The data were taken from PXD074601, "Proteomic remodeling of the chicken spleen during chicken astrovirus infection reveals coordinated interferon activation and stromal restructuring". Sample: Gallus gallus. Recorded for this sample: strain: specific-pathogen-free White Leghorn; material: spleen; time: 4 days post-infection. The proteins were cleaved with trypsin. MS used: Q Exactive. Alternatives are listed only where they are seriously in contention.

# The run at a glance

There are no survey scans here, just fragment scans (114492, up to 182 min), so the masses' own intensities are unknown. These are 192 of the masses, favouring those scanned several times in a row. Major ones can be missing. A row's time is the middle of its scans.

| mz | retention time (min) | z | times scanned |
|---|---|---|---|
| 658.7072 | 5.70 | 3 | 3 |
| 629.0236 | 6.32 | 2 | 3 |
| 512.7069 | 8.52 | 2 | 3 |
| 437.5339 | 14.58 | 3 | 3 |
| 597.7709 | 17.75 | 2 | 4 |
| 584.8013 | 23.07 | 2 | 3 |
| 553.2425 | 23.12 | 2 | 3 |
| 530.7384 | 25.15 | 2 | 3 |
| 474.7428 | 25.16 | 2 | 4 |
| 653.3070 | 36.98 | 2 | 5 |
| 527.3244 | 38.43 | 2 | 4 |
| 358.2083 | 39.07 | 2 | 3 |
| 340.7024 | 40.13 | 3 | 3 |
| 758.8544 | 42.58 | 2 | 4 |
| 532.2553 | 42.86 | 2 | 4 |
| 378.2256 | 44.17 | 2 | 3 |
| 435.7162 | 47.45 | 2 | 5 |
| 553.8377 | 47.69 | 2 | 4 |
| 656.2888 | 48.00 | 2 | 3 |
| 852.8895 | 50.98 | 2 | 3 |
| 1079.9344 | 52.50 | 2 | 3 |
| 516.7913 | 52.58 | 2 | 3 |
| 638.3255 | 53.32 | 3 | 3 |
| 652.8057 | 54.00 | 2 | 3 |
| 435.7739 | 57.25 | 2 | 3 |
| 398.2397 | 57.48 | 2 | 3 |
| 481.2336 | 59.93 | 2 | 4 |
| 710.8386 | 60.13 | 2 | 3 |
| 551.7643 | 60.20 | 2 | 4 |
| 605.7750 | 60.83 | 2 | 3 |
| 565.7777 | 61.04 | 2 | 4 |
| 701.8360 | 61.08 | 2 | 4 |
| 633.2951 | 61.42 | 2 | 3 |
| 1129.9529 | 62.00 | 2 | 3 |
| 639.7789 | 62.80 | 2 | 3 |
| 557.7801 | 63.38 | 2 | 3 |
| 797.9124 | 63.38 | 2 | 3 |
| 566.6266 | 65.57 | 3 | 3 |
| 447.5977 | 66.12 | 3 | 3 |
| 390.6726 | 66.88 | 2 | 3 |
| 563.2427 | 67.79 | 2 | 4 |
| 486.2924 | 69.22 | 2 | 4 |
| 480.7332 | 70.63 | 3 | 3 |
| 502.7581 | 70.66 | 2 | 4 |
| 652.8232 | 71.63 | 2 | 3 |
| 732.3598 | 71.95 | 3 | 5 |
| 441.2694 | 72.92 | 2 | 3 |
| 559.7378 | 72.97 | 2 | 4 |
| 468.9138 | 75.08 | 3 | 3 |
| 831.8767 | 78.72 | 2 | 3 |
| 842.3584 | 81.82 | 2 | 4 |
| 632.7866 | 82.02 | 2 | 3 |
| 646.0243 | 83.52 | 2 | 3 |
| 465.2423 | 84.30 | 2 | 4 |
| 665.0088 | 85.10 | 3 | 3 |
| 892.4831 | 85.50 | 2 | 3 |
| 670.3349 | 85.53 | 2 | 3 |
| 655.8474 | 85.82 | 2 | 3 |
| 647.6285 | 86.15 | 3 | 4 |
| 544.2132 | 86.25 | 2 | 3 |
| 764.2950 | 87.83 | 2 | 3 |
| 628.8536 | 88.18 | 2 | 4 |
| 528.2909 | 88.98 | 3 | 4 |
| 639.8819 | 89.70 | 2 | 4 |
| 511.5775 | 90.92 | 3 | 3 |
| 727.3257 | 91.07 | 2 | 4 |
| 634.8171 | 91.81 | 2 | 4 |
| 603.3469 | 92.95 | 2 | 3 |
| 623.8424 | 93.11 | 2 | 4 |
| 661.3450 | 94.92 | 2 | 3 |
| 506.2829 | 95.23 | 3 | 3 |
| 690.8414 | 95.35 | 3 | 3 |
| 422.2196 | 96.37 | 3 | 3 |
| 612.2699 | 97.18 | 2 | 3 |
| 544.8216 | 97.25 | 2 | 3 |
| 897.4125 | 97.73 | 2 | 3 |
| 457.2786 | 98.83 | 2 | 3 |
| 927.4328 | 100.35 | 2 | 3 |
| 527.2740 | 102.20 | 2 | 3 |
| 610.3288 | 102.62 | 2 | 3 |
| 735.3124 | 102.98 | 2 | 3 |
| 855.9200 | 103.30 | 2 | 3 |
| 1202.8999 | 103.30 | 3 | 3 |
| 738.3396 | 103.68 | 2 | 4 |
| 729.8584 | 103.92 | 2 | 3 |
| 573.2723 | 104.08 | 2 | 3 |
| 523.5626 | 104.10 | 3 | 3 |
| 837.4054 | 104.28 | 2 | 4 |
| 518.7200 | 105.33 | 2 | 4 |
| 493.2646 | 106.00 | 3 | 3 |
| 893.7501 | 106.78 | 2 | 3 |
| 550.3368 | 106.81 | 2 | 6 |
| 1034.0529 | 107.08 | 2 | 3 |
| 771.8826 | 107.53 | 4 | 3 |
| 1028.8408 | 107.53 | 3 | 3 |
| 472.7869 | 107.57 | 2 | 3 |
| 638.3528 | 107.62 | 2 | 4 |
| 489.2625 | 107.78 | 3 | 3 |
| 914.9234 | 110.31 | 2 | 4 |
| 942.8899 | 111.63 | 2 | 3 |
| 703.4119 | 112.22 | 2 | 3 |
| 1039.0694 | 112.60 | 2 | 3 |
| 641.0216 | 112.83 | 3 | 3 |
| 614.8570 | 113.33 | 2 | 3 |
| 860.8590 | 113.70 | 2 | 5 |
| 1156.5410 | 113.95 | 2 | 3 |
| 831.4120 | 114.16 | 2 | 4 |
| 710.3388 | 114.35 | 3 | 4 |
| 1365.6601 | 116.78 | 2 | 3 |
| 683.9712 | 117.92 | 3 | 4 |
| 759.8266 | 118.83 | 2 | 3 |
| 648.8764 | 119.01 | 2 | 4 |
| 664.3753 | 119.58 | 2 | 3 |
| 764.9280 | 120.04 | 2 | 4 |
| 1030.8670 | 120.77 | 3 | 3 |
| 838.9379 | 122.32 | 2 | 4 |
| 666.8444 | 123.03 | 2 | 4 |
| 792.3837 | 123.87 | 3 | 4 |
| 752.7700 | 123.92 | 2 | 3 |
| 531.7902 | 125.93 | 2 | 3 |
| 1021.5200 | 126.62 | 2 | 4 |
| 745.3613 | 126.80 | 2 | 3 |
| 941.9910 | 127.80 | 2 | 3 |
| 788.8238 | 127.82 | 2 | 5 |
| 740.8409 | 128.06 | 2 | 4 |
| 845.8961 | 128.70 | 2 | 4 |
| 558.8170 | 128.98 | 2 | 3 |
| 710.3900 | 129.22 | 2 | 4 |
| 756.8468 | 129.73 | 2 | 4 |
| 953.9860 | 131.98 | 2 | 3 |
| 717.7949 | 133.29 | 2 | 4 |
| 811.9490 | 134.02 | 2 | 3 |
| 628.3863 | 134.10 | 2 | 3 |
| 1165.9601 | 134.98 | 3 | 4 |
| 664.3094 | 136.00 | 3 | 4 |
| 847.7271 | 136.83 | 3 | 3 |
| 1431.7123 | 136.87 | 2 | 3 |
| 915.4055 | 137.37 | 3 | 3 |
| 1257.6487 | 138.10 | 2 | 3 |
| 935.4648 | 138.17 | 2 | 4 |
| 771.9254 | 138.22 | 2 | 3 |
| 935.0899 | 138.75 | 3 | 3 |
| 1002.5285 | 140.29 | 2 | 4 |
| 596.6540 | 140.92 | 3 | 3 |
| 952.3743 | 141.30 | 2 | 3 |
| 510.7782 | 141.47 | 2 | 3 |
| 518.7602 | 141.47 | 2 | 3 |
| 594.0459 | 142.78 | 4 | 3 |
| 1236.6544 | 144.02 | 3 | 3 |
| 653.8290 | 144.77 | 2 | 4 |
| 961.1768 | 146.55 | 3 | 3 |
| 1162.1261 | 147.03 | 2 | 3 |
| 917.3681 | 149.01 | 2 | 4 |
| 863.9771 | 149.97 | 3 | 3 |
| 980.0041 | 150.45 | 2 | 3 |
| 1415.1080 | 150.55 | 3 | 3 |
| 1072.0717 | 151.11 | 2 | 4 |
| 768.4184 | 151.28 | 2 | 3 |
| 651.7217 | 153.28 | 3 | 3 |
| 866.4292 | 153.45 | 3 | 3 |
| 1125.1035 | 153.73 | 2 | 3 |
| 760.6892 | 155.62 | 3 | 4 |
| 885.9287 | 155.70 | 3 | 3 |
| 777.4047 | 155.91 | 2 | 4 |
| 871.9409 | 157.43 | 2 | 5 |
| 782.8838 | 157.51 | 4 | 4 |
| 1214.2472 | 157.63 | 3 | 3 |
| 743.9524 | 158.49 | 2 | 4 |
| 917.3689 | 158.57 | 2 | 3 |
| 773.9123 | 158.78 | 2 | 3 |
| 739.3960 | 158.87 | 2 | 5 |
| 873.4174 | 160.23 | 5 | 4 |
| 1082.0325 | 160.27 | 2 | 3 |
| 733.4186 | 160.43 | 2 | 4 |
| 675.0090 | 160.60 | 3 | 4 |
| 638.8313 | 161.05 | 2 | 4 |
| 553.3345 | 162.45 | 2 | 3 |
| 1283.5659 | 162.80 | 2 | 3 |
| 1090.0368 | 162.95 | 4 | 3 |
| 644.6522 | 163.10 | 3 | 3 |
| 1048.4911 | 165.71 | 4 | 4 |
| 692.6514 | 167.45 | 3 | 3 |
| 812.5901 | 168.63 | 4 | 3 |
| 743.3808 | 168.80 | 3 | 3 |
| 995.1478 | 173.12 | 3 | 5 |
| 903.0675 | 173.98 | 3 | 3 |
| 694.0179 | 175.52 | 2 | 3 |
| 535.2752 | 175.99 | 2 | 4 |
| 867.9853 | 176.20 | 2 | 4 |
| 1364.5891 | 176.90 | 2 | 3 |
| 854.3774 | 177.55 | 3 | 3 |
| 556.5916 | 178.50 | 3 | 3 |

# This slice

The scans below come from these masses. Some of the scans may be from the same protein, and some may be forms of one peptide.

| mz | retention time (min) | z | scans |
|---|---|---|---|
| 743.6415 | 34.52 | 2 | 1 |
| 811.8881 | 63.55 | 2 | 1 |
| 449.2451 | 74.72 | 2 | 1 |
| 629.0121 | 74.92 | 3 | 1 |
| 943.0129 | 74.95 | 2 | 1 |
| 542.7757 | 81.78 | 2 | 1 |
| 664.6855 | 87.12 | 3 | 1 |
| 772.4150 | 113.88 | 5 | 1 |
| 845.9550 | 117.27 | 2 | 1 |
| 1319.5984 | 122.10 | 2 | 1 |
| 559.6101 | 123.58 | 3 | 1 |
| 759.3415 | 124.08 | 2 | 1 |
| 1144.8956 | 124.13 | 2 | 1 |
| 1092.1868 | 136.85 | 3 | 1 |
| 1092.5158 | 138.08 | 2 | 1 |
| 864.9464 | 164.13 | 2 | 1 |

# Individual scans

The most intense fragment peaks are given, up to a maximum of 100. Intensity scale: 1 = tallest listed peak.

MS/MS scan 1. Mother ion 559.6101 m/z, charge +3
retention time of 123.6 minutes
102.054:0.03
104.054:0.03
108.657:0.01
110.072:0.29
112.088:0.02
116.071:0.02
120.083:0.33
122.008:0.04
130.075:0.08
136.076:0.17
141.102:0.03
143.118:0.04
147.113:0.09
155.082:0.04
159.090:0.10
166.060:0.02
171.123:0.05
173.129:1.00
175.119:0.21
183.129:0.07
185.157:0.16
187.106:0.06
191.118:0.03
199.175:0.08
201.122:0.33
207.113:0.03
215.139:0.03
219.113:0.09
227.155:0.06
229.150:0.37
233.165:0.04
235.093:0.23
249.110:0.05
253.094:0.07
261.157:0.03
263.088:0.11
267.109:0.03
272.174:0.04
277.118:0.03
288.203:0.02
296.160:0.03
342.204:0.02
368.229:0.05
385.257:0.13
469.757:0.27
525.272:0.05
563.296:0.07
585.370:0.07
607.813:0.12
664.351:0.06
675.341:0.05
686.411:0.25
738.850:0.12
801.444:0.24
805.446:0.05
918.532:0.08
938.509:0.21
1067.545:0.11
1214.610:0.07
Plausible peptides:
- SLC(mmts)IFEHDTSLPLR (0.99)
Source protein: Amine oxidase (AOC3, A0A1D5PTV1)
Matched peaks: imm(E) = 102.054, imm(H) = 110.072, imm(R-NH3) = 112.088, imm(F) = 120.083, a2 = 173.129, y1 = 175.119, b2 = 201.122, IF-CO internal = 233.165, LC(mmts)-CO internal = 235.093, HD internal = 253.094, IF internal = 261.157, LC(mmts) internal = 263.088, EH internal = 267.109, FE internal = 277.118, y2 = 288.203, y3-NH3 = 368.229, y3 = 385.257, y8++ = 469.757, y9-H2O++ = 525.272, y5 = 585.370, y10++ = 607.813, y11++ = 664.351, y6 = 686.411, y12++ = 738.850, y7 = 801.444, y8 = 938.509, y9 = 1067.545, y10 = 1214.610

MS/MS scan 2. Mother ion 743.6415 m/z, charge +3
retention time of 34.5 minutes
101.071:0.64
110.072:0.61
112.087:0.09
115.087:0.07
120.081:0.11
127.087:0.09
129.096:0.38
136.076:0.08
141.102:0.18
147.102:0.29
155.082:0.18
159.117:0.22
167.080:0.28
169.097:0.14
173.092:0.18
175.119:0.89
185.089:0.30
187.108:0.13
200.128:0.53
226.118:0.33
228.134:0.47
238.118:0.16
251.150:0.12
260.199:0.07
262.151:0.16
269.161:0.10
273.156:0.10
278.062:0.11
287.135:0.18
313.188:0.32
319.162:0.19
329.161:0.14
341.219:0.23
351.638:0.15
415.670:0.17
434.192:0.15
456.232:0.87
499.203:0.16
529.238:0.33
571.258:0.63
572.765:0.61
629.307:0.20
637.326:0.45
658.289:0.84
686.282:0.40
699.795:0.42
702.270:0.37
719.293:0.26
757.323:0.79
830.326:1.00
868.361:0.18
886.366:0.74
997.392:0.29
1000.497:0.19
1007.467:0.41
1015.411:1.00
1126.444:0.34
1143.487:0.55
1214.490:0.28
Plausible peptides:
- APGAC(mmts)QQQPSAQEEADDGHSR isolated at M+1 (0.98)
Source protein: Amine oxidase (AOC3, A0A1D5PTV1)
Matched peaks: imm(Q) = 101.071, imm(H) = 110.072, imm(R-NH3) = 112.087, PG-CO internal = 127.087, a2 = 141.102, PG internal = 155.082, b2 = 169.097, y1 = 175.119, b3 = 226.118, y2 = 262.151, C(mmts)Q internal = 278.062, SAQ internal = 287.135, y4 = 456.232, y9-H2O++ = 499.203, y5 = 571.258, y6 = 686.282, y13++ = 699.795, b7 = 702.270, y7 = 757.323, b8 = 830.326, y8-H2O = 868.361, y8 = 886.366, b10-NH3 = 997.392, y9 = 1015.411, y10-NH3 = 1126.444

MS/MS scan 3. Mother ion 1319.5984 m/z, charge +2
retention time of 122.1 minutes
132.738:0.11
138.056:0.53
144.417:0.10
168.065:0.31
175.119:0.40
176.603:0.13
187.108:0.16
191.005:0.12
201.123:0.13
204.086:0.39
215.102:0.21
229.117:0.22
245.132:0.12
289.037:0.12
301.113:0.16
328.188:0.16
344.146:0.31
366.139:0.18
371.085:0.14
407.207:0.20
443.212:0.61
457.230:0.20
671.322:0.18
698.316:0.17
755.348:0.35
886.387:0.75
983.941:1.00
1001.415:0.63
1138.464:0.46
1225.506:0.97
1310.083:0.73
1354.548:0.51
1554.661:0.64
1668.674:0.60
Plausible peptides:
- VDLDIDGQLNSLESHDMGYQTMR isolated at M+1 (0.98)
Source protein: Amine oxidase (AOC3, A0A1D5PTV1)
Matched peaks: y1 = 175.119, a2 = 187.108, SL internal = 201.123, b2 = 215.102, DL internal = 229.117, DGQ internal = 301.113, b3 = 328.188, DLD internal = 344.146, y3 = 407.207, b4 = 443.212, DLDI internal = 457.230, b6 = 671.322, y6 = 755.348, y7 = 886.387, y17++ = 983.941, y8 = 1001.415, y9 = 1138.464, y10 = 1225.506, parent-H2O++ = 1310.083, y11 = 1354.548, y13 = 1554.661

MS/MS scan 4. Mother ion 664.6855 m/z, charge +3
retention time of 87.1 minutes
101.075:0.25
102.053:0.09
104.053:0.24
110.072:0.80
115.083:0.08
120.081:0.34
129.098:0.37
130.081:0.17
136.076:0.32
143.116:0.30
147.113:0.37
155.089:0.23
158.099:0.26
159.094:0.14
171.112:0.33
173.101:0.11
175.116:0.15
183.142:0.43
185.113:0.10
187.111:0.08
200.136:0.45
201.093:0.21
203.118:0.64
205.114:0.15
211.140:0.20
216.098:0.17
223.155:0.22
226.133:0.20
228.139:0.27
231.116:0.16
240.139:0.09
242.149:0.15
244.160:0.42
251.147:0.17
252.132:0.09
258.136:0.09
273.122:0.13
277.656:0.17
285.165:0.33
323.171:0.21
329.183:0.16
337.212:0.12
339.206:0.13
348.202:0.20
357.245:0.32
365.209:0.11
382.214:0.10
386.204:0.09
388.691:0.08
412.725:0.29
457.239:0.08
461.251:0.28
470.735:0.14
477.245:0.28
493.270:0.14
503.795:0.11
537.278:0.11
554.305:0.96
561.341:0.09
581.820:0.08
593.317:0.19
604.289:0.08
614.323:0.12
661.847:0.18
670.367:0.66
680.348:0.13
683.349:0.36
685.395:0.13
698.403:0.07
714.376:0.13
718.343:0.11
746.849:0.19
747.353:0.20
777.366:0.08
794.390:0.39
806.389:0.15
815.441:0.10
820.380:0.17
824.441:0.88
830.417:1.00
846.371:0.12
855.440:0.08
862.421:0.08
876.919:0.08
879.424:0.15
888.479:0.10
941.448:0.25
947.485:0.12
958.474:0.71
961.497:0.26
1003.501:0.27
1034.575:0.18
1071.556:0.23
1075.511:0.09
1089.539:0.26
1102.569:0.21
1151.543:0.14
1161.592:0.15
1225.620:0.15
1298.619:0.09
Plausible peptides:
- PLHPPGAPGPLQFEPQGPR (0.99)
Source protein: Amine oxidase (AOC3, A0A1D5PTV1)
Matched peaks: imm(H) = 110.072, imm(F) = 120.081, y1 = 175.116, PPG internal = 252.132, y5++ = 277.656, PPGA internal = 323.171, b3 = 348.202, b9++ = 412.725, b10++ = 461.251, y8-H2O++ = 470.735, PPGAPG internal = 477.245, y5-NH3 = 537.278, y5 = 554.305, b12++ = 581.820, y12++ = 661.847, b7 = 670.367, y6 = 683.349, b9 = 824.441, y7 = 830.417, y8-NH3 = 941.448, y8 = 958.474, b11 = 1034.575, y9 = 1071.556, y11 = 1225.620

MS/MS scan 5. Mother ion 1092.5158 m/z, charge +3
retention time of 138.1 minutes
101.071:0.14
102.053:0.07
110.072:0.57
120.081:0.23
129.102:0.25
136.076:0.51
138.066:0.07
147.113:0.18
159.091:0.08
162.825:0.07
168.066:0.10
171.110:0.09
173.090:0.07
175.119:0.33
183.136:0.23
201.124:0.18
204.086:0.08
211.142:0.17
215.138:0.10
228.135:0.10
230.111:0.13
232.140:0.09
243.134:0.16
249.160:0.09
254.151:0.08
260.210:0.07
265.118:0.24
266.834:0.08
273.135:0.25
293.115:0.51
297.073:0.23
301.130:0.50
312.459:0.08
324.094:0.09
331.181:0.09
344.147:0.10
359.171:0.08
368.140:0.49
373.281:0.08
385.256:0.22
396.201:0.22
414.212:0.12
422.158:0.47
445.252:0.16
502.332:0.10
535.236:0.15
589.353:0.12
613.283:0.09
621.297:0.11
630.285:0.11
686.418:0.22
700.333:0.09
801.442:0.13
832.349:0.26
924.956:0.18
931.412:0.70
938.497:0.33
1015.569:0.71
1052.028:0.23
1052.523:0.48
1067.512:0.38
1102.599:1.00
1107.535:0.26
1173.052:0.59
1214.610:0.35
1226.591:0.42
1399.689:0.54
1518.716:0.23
Plausible peptides:
- HYLSESDVPITN(deam)QNSLC(mmts)IFEHDTSLPLR (0.40)
- HYLSESDVPITNQN(deam)SLC(mmts)IFEHDTSLPLR (0.35)
- HYLSESDVPITNQ(deam)NSLC(mmts)IFEHDTSLPLR (0.10)
Source protein: Amine oxidase (AOC3, A0A1D5PTV1)
Matched peaks, taking the likeliest candidate: imm(Q) = 101.071, imm(H) = 110.072, imm(F) = 120.081, imm(Y) = 136.076, y1 = 175.119, a2 = 273.135, b2 = 301.130, y3 = 385.256, b3-H2O = 396.201, b3 = 414.212, b5 = 630.285, y6 = 686.418, y7 = 801.442, b7 = 832.349, b8 = 931.412, y8 = 938.497, y20++ = 1173.052, y10 = 1214.610

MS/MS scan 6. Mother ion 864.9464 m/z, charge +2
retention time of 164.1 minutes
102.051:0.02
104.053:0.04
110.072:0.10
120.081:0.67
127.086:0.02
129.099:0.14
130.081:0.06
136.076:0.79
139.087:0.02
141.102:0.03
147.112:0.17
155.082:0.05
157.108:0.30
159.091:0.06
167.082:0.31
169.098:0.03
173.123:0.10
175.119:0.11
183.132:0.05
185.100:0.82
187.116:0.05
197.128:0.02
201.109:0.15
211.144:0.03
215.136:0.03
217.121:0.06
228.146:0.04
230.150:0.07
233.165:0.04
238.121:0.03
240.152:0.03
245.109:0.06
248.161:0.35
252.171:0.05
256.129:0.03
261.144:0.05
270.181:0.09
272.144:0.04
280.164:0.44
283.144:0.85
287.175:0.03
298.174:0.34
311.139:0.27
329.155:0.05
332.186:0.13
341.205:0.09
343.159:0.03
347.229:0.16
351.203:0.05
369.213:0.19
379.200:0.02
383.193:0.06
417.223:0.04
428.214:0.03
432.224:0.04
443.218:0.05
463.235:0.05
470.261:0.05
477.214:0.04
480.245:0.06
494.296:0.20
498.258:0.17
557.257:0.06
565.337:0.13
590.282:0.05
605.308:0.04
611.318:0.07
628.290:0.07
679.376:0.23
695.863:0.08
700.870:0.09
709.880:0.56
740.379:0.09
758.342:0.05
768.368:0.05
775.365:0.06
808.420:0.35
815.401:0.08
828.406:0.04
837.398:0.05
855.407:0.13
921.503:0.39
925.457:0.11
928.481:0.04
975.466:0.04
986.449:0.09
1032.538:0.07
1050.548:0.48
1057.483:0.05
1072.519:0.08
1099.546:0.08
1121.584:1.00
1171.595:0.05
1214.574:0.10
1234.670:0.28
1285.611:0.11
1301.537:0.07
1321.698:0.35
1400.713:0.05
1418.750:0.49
Plausible peptides:
- YFPSIAELENAFVTK (0.99)
Source protein: Amine oxidase (AOC3, A0A1D5PTV1)
Matched peaks: imm(F) = 120.081, imm(Y) = 136.076, y1 = 147.112, y2-H2O = 230.150, y2 = 248.161, PSI-H2O internal = 280.164, a2 = 283.144, PSI internal = 298.174, b2 = 311.139, y3 = 347.229, PSIA internal = 369.213, LENA internal = 428.214, NAFV internal = 432.224, b4-H2O = 477.214, y4 = 494.296, PSIAE internal = 498.258, y5 = 565.337, y6 = 679.376, y13-H2O++ = 700.870, y13++ = 709.880, y7 = 808.420, y8 = 921.503, y9-H2O = 1032.538, y9 = 1050.548, y10 = 1121.584, y11 = 1234.670, y12 = 1321.698, y13 = 1418.750
Likely interfering peptide: AIFLADGNIFTTGFSR, charge 2, m/z 865.45; its peaks: y1 = 175.119, y7 = 815.401, y10 = 1099.546, y11 = 1214.574, y12 = 1285.611

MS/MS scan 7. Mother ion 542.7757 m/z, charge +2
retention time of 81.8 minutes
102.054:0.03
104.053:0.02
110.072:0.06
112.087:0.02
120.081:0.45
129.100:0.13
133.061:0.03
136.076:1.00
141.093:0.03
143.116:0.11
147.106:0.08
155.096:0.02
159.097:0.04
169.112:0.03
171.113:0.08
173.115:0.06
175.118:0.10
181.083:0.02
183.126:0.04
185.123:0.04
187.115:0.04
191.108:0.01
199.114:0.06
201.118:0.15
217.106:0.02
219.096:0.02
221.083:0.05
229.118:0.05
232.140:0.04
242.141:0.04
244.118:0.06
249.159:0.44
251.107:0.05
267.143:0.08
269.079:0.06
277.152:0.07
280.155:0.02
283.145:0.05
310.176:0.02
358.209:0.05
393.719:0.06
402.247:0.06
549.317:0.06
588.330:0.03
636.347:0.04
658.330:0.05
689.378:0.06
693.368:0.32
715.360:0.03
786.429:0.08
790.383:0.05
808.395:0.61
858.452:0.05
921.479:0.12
Plausible peptides:
- YLDGSFGIGR (0.99)
Source protein: Amine oxidase (AOC3, A0A1D5PTV1)
Matched peaks: imm(R-NH3) = 112.087, imm(F) = 120.081, imm(Y) = 136.076, GI internal = 171.113, y1 = 175.118, LD internal = 229.118, y2 = 232.140, a2 = 249.159, b2 = 277.152, y4 = 402.247, y5 = 549.317, y6 = 636.347, y7 = 693.368, y8-H2O = 790.383, y8 = 808.395, y9 = 921.479

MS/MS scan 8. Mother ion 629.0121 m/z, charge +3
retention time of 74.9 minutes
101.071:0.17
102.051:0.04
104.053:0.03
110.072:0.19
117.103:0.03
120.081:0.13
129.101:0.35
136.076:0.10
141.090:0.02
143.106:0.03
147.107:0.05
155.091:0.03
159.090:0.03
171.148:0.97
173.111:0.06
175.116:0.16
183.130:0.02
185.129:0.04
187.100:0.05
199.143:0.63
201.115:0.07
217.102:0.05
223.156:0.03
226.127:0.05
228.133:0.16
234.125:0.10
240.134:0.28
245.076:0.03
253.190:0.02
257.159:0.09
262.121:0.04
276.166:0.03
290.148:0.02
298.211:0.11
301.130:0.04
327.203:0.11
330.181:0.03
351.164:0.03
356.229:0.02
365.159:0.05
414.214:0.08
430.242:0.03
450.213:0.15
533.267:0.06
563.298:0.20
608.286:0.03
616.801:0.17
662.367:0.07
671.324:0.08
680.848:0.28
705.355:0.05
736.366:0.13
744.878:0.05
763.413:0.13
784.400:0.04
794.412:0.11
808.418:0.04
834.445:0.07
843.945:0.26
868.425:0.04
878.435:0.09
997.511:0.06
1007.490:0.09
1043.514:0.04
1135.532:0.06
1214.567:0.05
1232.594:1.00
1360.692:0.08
Plausible peptides:
- VVVVQKPQEDTVLGSMR (0.99)
Source protein: Amine oxidase (AOC3, A0A1D5PTV1)
Matched peaks: imm(Q) = 101.071, imm(M) = 104.053, a2 = 171.148, b2 = 199.143, VQ internal = 228.133, ED internal = 245.076, QK internal = 257.159, b3 = 298.211, VVQ internal = 327.203, VQK internal = 356.229, y4 = 450.213, y5 = 563.298, y11-NH3++ = 608.286, y11++ = 616.801, y6 = 662.367, y12++ = 680.848, y13-NH3++ = 736.366, y13++ = 744.878, y7 = 763.413, y14++ = 794.412, y15++ = 843.945, y8 = 878.435, y9 = 1007.490, y10 = 1135.532, y11 = 1232.594, y12 = 1360.692

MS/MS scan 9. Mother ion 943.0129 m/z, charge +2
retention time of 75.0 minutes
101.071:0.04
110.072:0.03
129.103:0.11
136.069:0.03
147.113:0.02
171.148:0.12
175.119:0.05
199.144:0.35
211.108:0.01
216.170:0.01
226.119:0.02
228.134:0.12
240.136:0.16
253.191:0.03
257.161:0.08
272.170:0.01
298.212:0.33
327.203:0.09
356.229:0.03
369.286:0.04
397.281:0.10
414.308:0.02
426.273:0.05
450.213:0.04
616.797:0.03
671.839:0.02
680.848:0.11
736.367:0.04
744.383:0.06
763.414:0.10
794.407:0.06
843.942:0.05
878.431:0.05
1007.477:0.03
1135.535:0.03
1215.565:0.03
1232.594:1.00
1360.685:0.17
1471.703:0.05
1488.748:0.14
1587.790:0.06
Same neutral mass as scan 8, at another charge and at about the same time. Shared peaks include scan 8's y9, y10, y11, y11++, y12, y12++, y14++ and y15++.
Plausible peptides:
- VVVVQKPQEDTVLGSMR (0.99)
Source protein: Amine oxidase (AOC3, A0A1D5PTV1)
Matched peaks: imm(Q) = 101.071, a2 = 171.148, y1 = 175.119, b2 = 199.144, PQ internal = 226.119, VQ internal = 228.134, QK internal = 257.161, b3 = 298.212, VVQ internal = 327.203, VQK internal = 356.229, a4 = 369.286, b4 = 397.281, VVVQ internal = 426.273, y4 = 450.213, y11++ = 616.797, y12-H2O++ = 671.839, y12++ = 680.848, y13-NH3++ = 736.367, y7 = 763.414, y14++ = 794.407, y15++ = 843.942, y8 = 878.431, y9 = 1007.477, y10 = 1135.535, y11-NH3 = 1215.565, y11 = 1232.594, y12 = 1360.685, y13-NH3 = 1471.703, y13 = 1488.748

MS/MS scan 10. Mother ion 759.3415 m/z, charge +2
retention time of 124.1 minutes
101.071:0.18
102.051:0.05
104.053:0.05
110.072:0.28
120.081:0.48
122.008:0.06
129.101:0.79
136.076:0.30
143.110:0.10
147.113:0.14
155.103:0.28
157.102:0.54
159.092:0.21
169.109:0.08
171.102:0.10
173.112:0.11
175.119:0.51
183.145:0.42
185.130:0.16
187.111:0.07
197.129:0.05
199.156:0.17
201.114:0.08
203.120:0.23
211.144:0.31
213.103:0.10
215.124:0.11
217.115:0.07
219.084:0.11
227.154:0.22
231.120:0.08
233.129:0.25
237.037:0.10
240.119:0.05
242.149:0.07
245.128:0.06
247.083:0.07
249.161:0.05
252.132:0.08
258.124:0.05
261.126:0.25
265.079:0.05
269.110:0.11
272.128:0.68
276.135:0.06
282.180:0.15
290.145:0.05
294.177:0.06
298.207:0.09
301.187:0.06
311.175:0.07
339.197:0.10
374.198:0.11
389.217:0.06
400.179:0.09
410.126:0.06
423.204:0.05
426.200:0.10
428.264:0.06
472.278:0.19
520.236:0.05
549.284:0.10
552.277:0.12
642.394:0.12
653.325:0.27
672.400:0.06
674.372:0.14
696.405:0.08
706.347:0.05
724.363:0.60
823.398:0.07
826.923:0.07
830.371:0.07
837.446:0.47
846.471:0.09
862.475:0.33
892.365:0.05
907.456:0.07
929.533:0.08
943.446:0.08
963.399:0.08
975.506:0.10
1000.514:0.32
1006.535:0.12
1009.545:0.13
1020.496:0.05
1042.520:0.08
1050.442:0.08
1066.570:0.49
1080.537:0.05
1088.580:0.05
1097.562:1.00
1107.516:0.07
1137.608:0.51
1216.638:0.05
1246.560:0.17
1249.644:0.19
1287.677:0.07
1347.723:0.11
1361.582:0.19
Plausible peptides:
- GVDC(mmts)PYLATYVDR (0.99)
Source protein: Amine oxidase (AOC3, A0A1D5PTV1)
Matched peaks: a2 = 129.101, imm(Y) = 136.076, y1 = 175.119, y2 = 290.145, y3 = 389.217, y9++ = 549.284, y4 = 552.277, y5 = 653.325, y6-H2O = 706.347, y6 = 724.363, y7 = 837.446, y8 = 1000.514, y9-NH3 = 1080.537, y9 = 1097.562, y10 = 1246.560, y11 = 1361.582

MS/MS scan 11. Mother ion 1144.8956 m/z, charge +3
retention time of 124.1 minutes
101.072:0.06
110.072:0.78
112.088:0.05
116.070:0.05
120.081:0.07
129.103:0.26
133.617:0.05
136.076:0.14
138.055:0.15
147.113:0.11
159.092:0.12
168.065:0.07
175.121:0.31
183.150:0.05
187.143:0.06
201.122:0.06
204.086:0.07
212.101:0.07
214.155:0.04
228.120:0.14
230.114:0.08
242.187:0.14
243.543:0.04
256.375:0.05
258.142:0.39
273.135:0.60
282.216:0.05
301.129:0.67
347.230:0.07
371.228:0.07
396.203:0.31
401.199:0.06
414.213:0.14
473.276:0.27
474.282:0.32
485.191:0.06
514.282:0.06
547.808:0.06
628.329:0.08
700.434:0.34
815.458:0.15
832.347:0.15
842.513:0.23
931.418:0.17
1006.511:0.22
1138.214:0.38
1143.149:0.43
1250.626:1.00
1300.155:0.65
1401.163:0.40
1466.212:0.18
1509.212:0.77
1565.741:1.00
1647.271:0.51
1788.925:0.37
Plausible peptides:
- HYLSESDVPITNQNSLC(mmts)IFEHDTSLPLRR isolated at M+2 (0.90)
Source protein: Amine oxidase (AOC3, A0A1D5PTV1)
Matched peaks: imm(Q) = 101.072, imm(H) = 110.072, imm(R-NH3) = 112.088, imm(F) = 120.081, imm(Y) = 136.076, y1 = 175.121, LS internal = 201.122, a2 = 273.135, b2 = 301.129, b3-H2O = 396.203, b3 = 414.213, y9++ = 547.808, b7 = 832.347, y7 = 842.513, b8 = 931.418, parent-H2O+++ = 1138.214, y21++ = 1250.626, y22++ = 1300.155, y24++ = 1401.163, y26++ = 1509.212, y27++ = 1565.741, y28++ = 1647.271

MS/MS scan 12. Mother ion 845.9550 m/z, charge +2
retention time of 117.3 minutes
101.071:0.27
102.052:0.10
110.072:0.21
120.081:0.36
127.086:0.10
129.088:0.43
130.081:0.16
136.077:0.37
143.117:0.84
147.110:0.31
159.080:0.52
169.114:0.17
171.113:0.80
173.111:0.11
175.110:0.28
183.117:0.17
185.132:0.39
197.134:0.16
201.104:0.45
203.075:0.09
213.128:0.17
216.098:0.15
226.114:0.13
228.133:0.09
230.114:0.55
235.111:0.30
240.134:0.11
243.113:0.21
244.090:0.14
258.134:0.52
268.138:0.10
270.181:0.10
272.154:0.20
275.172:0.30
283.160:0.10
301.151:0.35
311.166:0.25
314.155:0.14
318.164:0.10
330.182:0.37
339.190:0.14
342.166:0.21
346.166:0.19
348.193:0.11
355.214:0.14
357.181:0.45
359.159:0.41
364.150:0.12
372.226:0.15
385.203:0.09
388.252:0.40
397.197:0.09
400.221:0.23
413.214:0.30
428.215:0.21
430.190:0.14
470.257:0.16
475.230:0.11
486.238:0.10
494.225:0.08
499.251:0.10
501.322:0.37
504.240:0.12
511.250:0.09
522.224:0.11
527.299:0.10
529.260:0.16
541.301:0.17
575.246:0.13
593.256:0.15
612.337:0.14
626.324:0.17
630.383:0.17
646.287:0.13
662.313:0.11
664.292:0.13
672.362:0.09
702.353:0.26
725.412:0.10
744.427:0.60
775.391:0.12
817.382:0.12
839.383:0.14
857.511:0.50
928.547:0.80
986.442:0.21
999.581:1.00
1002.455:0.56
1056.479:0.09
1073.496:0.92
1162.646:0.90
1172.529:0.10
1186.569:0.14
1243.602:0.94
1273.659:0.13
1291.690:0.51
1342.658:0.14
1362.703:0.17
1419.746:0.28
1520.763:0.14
Plausible peptides:
- AVTGAEYAAINELIQK (0.99)
Source protein: Amine oxidase (AOC3, A0A1D5PTV1)
Matched peaks: imm(Q) = 101.071, imm(Y) = 136.077, a2 = 143.117, y1 = 147.110, b2 = 171.113, TGA internal = 230.114, y2 = 275.172, b4-H2O = 311.166, TGAE internal = 359.159, AEY internal = 364.150, a5 = 372.226, y3 = 388.252, b5 = 400.221, AINE internal = 428.215, b6-H2O = 511.250, b6 = 529.260, y5 = 630.383, y6 = 744.427, y7 = 857.511, y8 = 928.547, y9 = 999.581, y10 = 1162.646, y11 = 1291.690, y13 = 1419.746

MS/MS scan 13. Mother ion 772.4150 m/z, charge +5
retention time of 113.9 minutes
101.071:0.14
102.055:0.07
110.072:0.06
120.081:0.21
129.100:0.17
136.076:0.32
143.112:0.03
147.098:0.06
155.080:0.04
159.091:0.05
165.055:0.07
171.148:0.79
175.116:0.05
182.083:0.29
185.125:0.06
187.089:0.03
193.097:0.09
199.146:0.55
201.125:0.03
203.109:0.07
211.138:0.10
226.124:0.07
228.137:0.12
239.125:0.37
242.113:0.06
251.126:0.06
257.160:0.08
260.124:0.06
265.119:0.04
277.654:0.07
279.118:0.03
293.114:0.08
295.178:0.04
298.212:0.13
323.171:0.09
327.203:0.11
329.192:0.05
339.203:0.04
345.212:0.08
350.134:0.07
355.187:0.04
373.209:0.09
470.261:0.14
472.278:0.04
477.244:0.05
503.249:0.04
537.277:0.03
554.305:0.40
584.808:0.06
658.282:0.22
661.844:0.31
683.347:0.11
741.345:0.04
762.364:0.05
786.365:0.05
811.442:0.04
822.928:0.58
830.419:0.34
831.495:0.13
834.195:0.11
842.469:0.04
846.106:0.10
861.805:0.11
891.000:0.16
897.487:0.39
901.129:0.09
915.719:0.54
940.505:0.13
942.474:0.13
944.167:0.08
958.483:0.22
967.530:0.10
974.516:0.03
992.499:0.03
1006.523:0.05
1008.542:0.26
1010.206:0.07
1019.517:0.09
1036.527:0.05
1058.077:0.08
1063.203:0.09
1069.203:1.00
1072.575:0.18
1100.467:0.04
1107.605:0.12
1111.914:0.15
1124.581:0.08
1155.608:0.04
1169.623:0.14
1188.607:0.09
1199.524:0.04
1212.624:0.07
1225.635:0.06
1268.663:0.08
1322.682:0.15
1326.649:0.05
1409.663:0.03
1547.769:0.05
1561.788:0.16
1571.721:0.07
Relative to scan 4, this peptide measures about 1866.00 Da heavier. The peaks in common include that scan's y1, y5, y5++, y6, y7, y8, y11 and y12++.
Plausible peptides:
- VVVVQKPQEDTVLGSMRPLHPPGAPGPLQFEPQGPR (0.90)
Source protein: Amine oxidase (AOC3, A0A1D5PTV1)
Matched peaks: imm(Q) = 101.071, imm(E) = 102.055, imm(H) = 110.072, imm(F) = 120.081, PG internal = 155.080, a2 = 171.148, y1 = 175.116, b2 = 199.146, TV internal = 201.125, QK internal = 257.160, y5++ = 277.654, b3 = 298.212, PPGA internal = 323.171, VVQ internal = 327.203, y3 = 329.192, PLQ internal = 339.203, PPGAPG internal = 477.244, y5-NH3 = 537.277, y5 = 554.305, y10++ = 584.808, y12++ = 661.844, y6 = 683.347, y16++ = 822.928, y7 = 830.419, y24+++ = 846.106, b26+++ = 897.487, y8 = 958.483, b28+++ = 967.530, b29+++ = 1010.206, y30+++ = 1069.203, b20++ = 1107.605, y31+++ = 1111.914, y11 = 1225.635, y24++ = 1268.663, y12 = 1322.682

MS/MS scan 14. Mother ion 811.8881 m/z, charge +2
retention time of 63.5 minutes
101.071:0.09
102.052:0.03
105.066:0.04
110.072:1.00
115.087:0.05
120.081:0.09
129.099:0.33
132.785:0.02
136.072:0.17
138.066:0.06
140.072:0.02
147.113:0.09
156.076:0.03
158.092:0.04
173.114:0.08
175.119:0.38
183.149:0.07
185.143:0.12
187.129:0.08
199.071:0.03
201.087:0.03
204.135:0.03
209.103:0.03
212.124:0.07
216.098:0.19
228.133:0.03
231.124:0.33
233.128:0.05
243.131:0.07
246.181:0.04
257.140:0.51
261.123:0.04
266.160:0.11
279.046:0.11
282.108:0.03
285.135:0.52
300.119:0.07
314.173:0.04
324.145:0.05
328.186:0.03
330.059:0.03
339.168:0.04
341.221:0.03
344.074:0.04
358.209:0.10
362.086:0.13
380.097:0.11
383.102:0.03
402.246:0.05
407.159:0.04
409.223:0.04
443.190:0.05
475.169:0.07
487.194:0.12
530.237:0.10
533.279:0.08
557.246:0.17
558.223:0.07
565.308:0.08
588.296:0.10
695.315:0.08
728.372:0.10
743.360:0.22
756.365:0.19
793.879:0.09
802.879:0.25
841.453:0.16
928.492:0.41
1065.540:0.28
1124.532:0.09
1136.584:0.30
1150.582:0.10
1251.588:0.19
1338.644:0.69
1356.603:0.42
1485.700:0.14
Plausible peptides:
- HFSDAHSLYYGGLR (0.99)
Source protein: Amine oxidase (AOC3, A0A1D5PTV1)
Matched peaks: imm(H) = 110.072, imm(F) = 120.081, y1-NH3 = 158.092, y1 = 175.119, AH internal = 209.103, GGL internal = 228.133, a2 = 257.140, b2 = 285.135, y4 = 402.246, b4 = 487.194, y9++ = 533.279, y5 = 565.308, y6 = 728.372, y13++ = 743.360, parent-H2O++ = 802.879, y7 = 841.453, y8 = 928.492, y9 = 1065.540, y10 = 1136.584, y12 = 1338.644, y13 = 1485.700

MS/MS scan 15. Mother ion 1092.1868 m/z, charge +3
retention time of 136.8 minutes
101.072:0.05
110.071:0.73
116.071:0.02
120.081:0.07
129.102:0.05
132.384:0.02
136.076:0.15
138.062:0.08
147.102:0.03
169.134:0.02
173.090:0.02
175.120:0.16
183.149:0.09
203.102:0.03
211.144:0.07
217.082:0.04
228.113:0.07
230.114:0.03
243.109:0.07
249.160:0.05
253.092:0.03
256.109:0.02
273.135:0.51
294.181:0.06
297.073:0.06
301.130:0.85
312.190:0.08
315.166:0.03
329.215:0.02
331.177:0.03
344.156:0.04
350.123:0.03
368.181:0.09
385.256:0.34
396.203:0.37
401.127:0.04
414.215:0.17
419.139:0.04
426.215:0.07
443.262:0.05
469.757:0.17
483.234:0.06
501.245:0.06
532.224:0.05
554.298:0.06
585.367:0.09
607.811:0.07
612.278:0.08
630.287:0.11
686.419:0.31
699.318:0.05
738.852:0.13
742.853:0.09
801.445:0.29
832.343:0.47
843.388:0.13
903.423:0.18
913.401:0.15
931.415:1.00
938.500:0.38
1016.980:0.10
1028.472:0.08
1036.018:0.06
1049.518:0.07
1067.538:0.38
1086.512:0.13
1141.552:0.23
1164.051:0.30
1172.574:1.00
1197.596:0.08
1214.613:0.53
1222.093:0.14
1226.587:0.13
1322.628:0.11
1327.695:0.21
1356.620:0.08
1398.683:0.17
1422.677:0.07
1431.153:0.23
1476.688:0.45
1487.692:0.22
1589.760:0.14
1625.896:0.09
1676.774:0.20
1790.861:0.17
Relative to scan 1, this peptide measures about 1597.73 Da heavier. The peaks in common include scan 1's y6, y7, y8, y8++, y9, y10, y10++ and y12++.
Plausible peptides:
- HYLSESDVPITNQNSLC(mmts)IFEHDTSLPLR (0.99)
Source protein: Amine oxidase (AOC3, A0A1D5PTV1)
Matched peaks: imm(Q) = 101.072, imm(H) = 110.071, imm(F) = 120.081, imm(Y) = 136.076, y1 = 175.120, PI-CO internal = 183.149, PI internal = 211.144, SE internal = 217.082, NQ internal = 243.109, HD internal = 253.092, a2 = 273.135, PIT-H2O internal = 294.181, b2 = 301.130, PIT internal = 312.190, NSL internal = 315.166, TNQ internal = 344.156, y3 = 385.256, b3-H2O = 396.203, b3 = 414.215, SESD internal = 419.139, y8++ = 469.757, b4-H2O = 483.234, b4 = 501.245, y5 = 585.367, y10++ = 607.811, b5-H2O = 612.278, b5 = 630.287, y6 = 686.419, b6-H2O = 699.318, y12++ = 738.852, b13++ = 742.853, y7 = 801.445, b7 = 832.343, b15++ = 843.388, a8 = 903.423, b8-H2O = 913.401, b8 = 931.415, y8 = 938.500, y17++ = 1016.980, b9 = 1028.472, y9-H2O = 1049.518, y9 = 1067.538, parent-NH3+++ = 1086.512, b10 = 1141.552, y20-NH3++ = 1164.051, y20++ = 1172.574, y10-NH3 = 1197.596, y10 = 1214.613, y21++ = 1222.093, y11 = 1327.695, b12 = 1356.620, y25-NH3++ = 1422.677, y25++ = 1431.153, y12 = 1476.688, y26++ = 1487.692, y13 = 1589.760, y15 = 1790.861

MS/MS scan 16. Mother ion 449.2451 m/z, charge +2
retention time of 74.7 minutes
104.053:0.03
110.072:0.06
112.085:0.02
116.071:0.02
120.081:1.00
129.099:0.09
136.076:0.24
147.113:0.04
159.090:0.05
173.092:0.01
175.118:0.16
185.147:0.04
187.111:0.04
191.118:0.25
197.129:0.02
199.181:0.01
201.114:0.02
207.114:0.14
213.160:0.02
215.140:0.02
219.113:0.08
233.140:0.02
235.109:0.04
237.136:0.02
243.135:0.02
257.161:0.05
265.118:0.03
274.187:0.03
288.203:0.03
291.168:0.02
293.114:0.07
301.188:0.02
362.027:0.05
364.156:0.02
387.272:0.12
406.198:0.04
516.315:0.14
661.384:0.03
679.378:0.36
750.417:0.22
Plausible peptides:
- FAYELVR (0.99)
Source protein: Amine oxidase (AOC3, A0A1D5PTV1)
Matched peaks: imm(F) = 120.081, imm(Y) = 136.076, y1 = 175.118, a2 = 191.118, AY-CO internal = 207.114, LV internal = 213.160, EL-CO internal = 215.140, b2 = 219.113, AY internal = 235.109, EL internal = 243.135, y2-NH3 = 257.161, YE-CO internal = 265.118, y2 = 274.187, YE internal = 293.114, y3 = 387.272, YEL internal = 406.198, y4 = 516.315, y5 = 679.378, y6 = 750.417

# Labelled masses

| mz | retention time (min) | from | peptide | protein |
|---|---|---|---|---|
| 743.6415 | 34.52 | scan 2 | APGAC(mmts)QQQPSAQEEADDGHSR isolated at M+1 | AOC3 |
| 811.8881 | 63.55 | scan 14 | HFSDAHSLYYGGLR | AOC3 |
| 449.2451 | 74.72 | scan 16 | FAYELVR | AOC3 |
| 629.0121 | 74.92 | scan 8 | VVVVQKPQEDTVLGSMR | AOC3 |
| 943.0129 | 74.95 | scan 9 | VVVVQKPQEDTVLGSMR | AOC3 |
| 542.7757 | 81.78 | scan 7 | YLDGSFGIGR | AOC3 |
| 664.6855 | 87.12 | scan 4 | PLHPPGAPGPLQFEPQGPR | AOC3 |
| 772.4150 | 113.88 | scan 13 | VVVVQKPQEDTVLGSMRPLHPPGAPGPLQFEPQGPR | AOC3 |
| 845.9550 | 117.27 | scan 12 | AVTGAEYAAINELIQK | AOC3 |
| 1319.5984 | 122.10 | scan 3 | VDLDIDGQLNSLESHDMGYQTMR isolated at M+1 | AOC3 |
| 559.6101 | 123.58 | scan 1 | SLC(mmts)IFEHDTSLPLR | AOC3 |
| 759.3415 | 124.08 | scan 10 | GVDC(mmts)PYLATYVDR | AOC3 |
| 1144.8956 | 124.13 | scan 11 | HYLSESDVPITNQNSLC(mmts)IFEHDTSLPLRR isolated at M+2 | AOC3 |
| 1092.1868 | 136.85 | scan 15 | HYLSESDVPITNQNSLC(mmts)IFEHDTSLPLR | AOC3 |
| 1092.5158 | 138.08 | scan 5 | HYLSESDVPITN(deam)QNSLC(mmts)IFEHDTSLPLR (uncertain) | AOC3 |
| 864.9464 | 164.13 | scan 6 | YFPSIAELENAFVTK | AOC3 |

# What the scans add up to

- Scans 1, 2, 3, 4, 5, 6, 7, 8, 9, 10, 11, 12, 13, 14, 15 and 16: 14 peptides of Amine oxidase (AOC3, A0A1D5PTV1). These scans cover residues 30-50, 162-177, 259-273, 277-312, 374-446 and 518-540 of its 761 residues.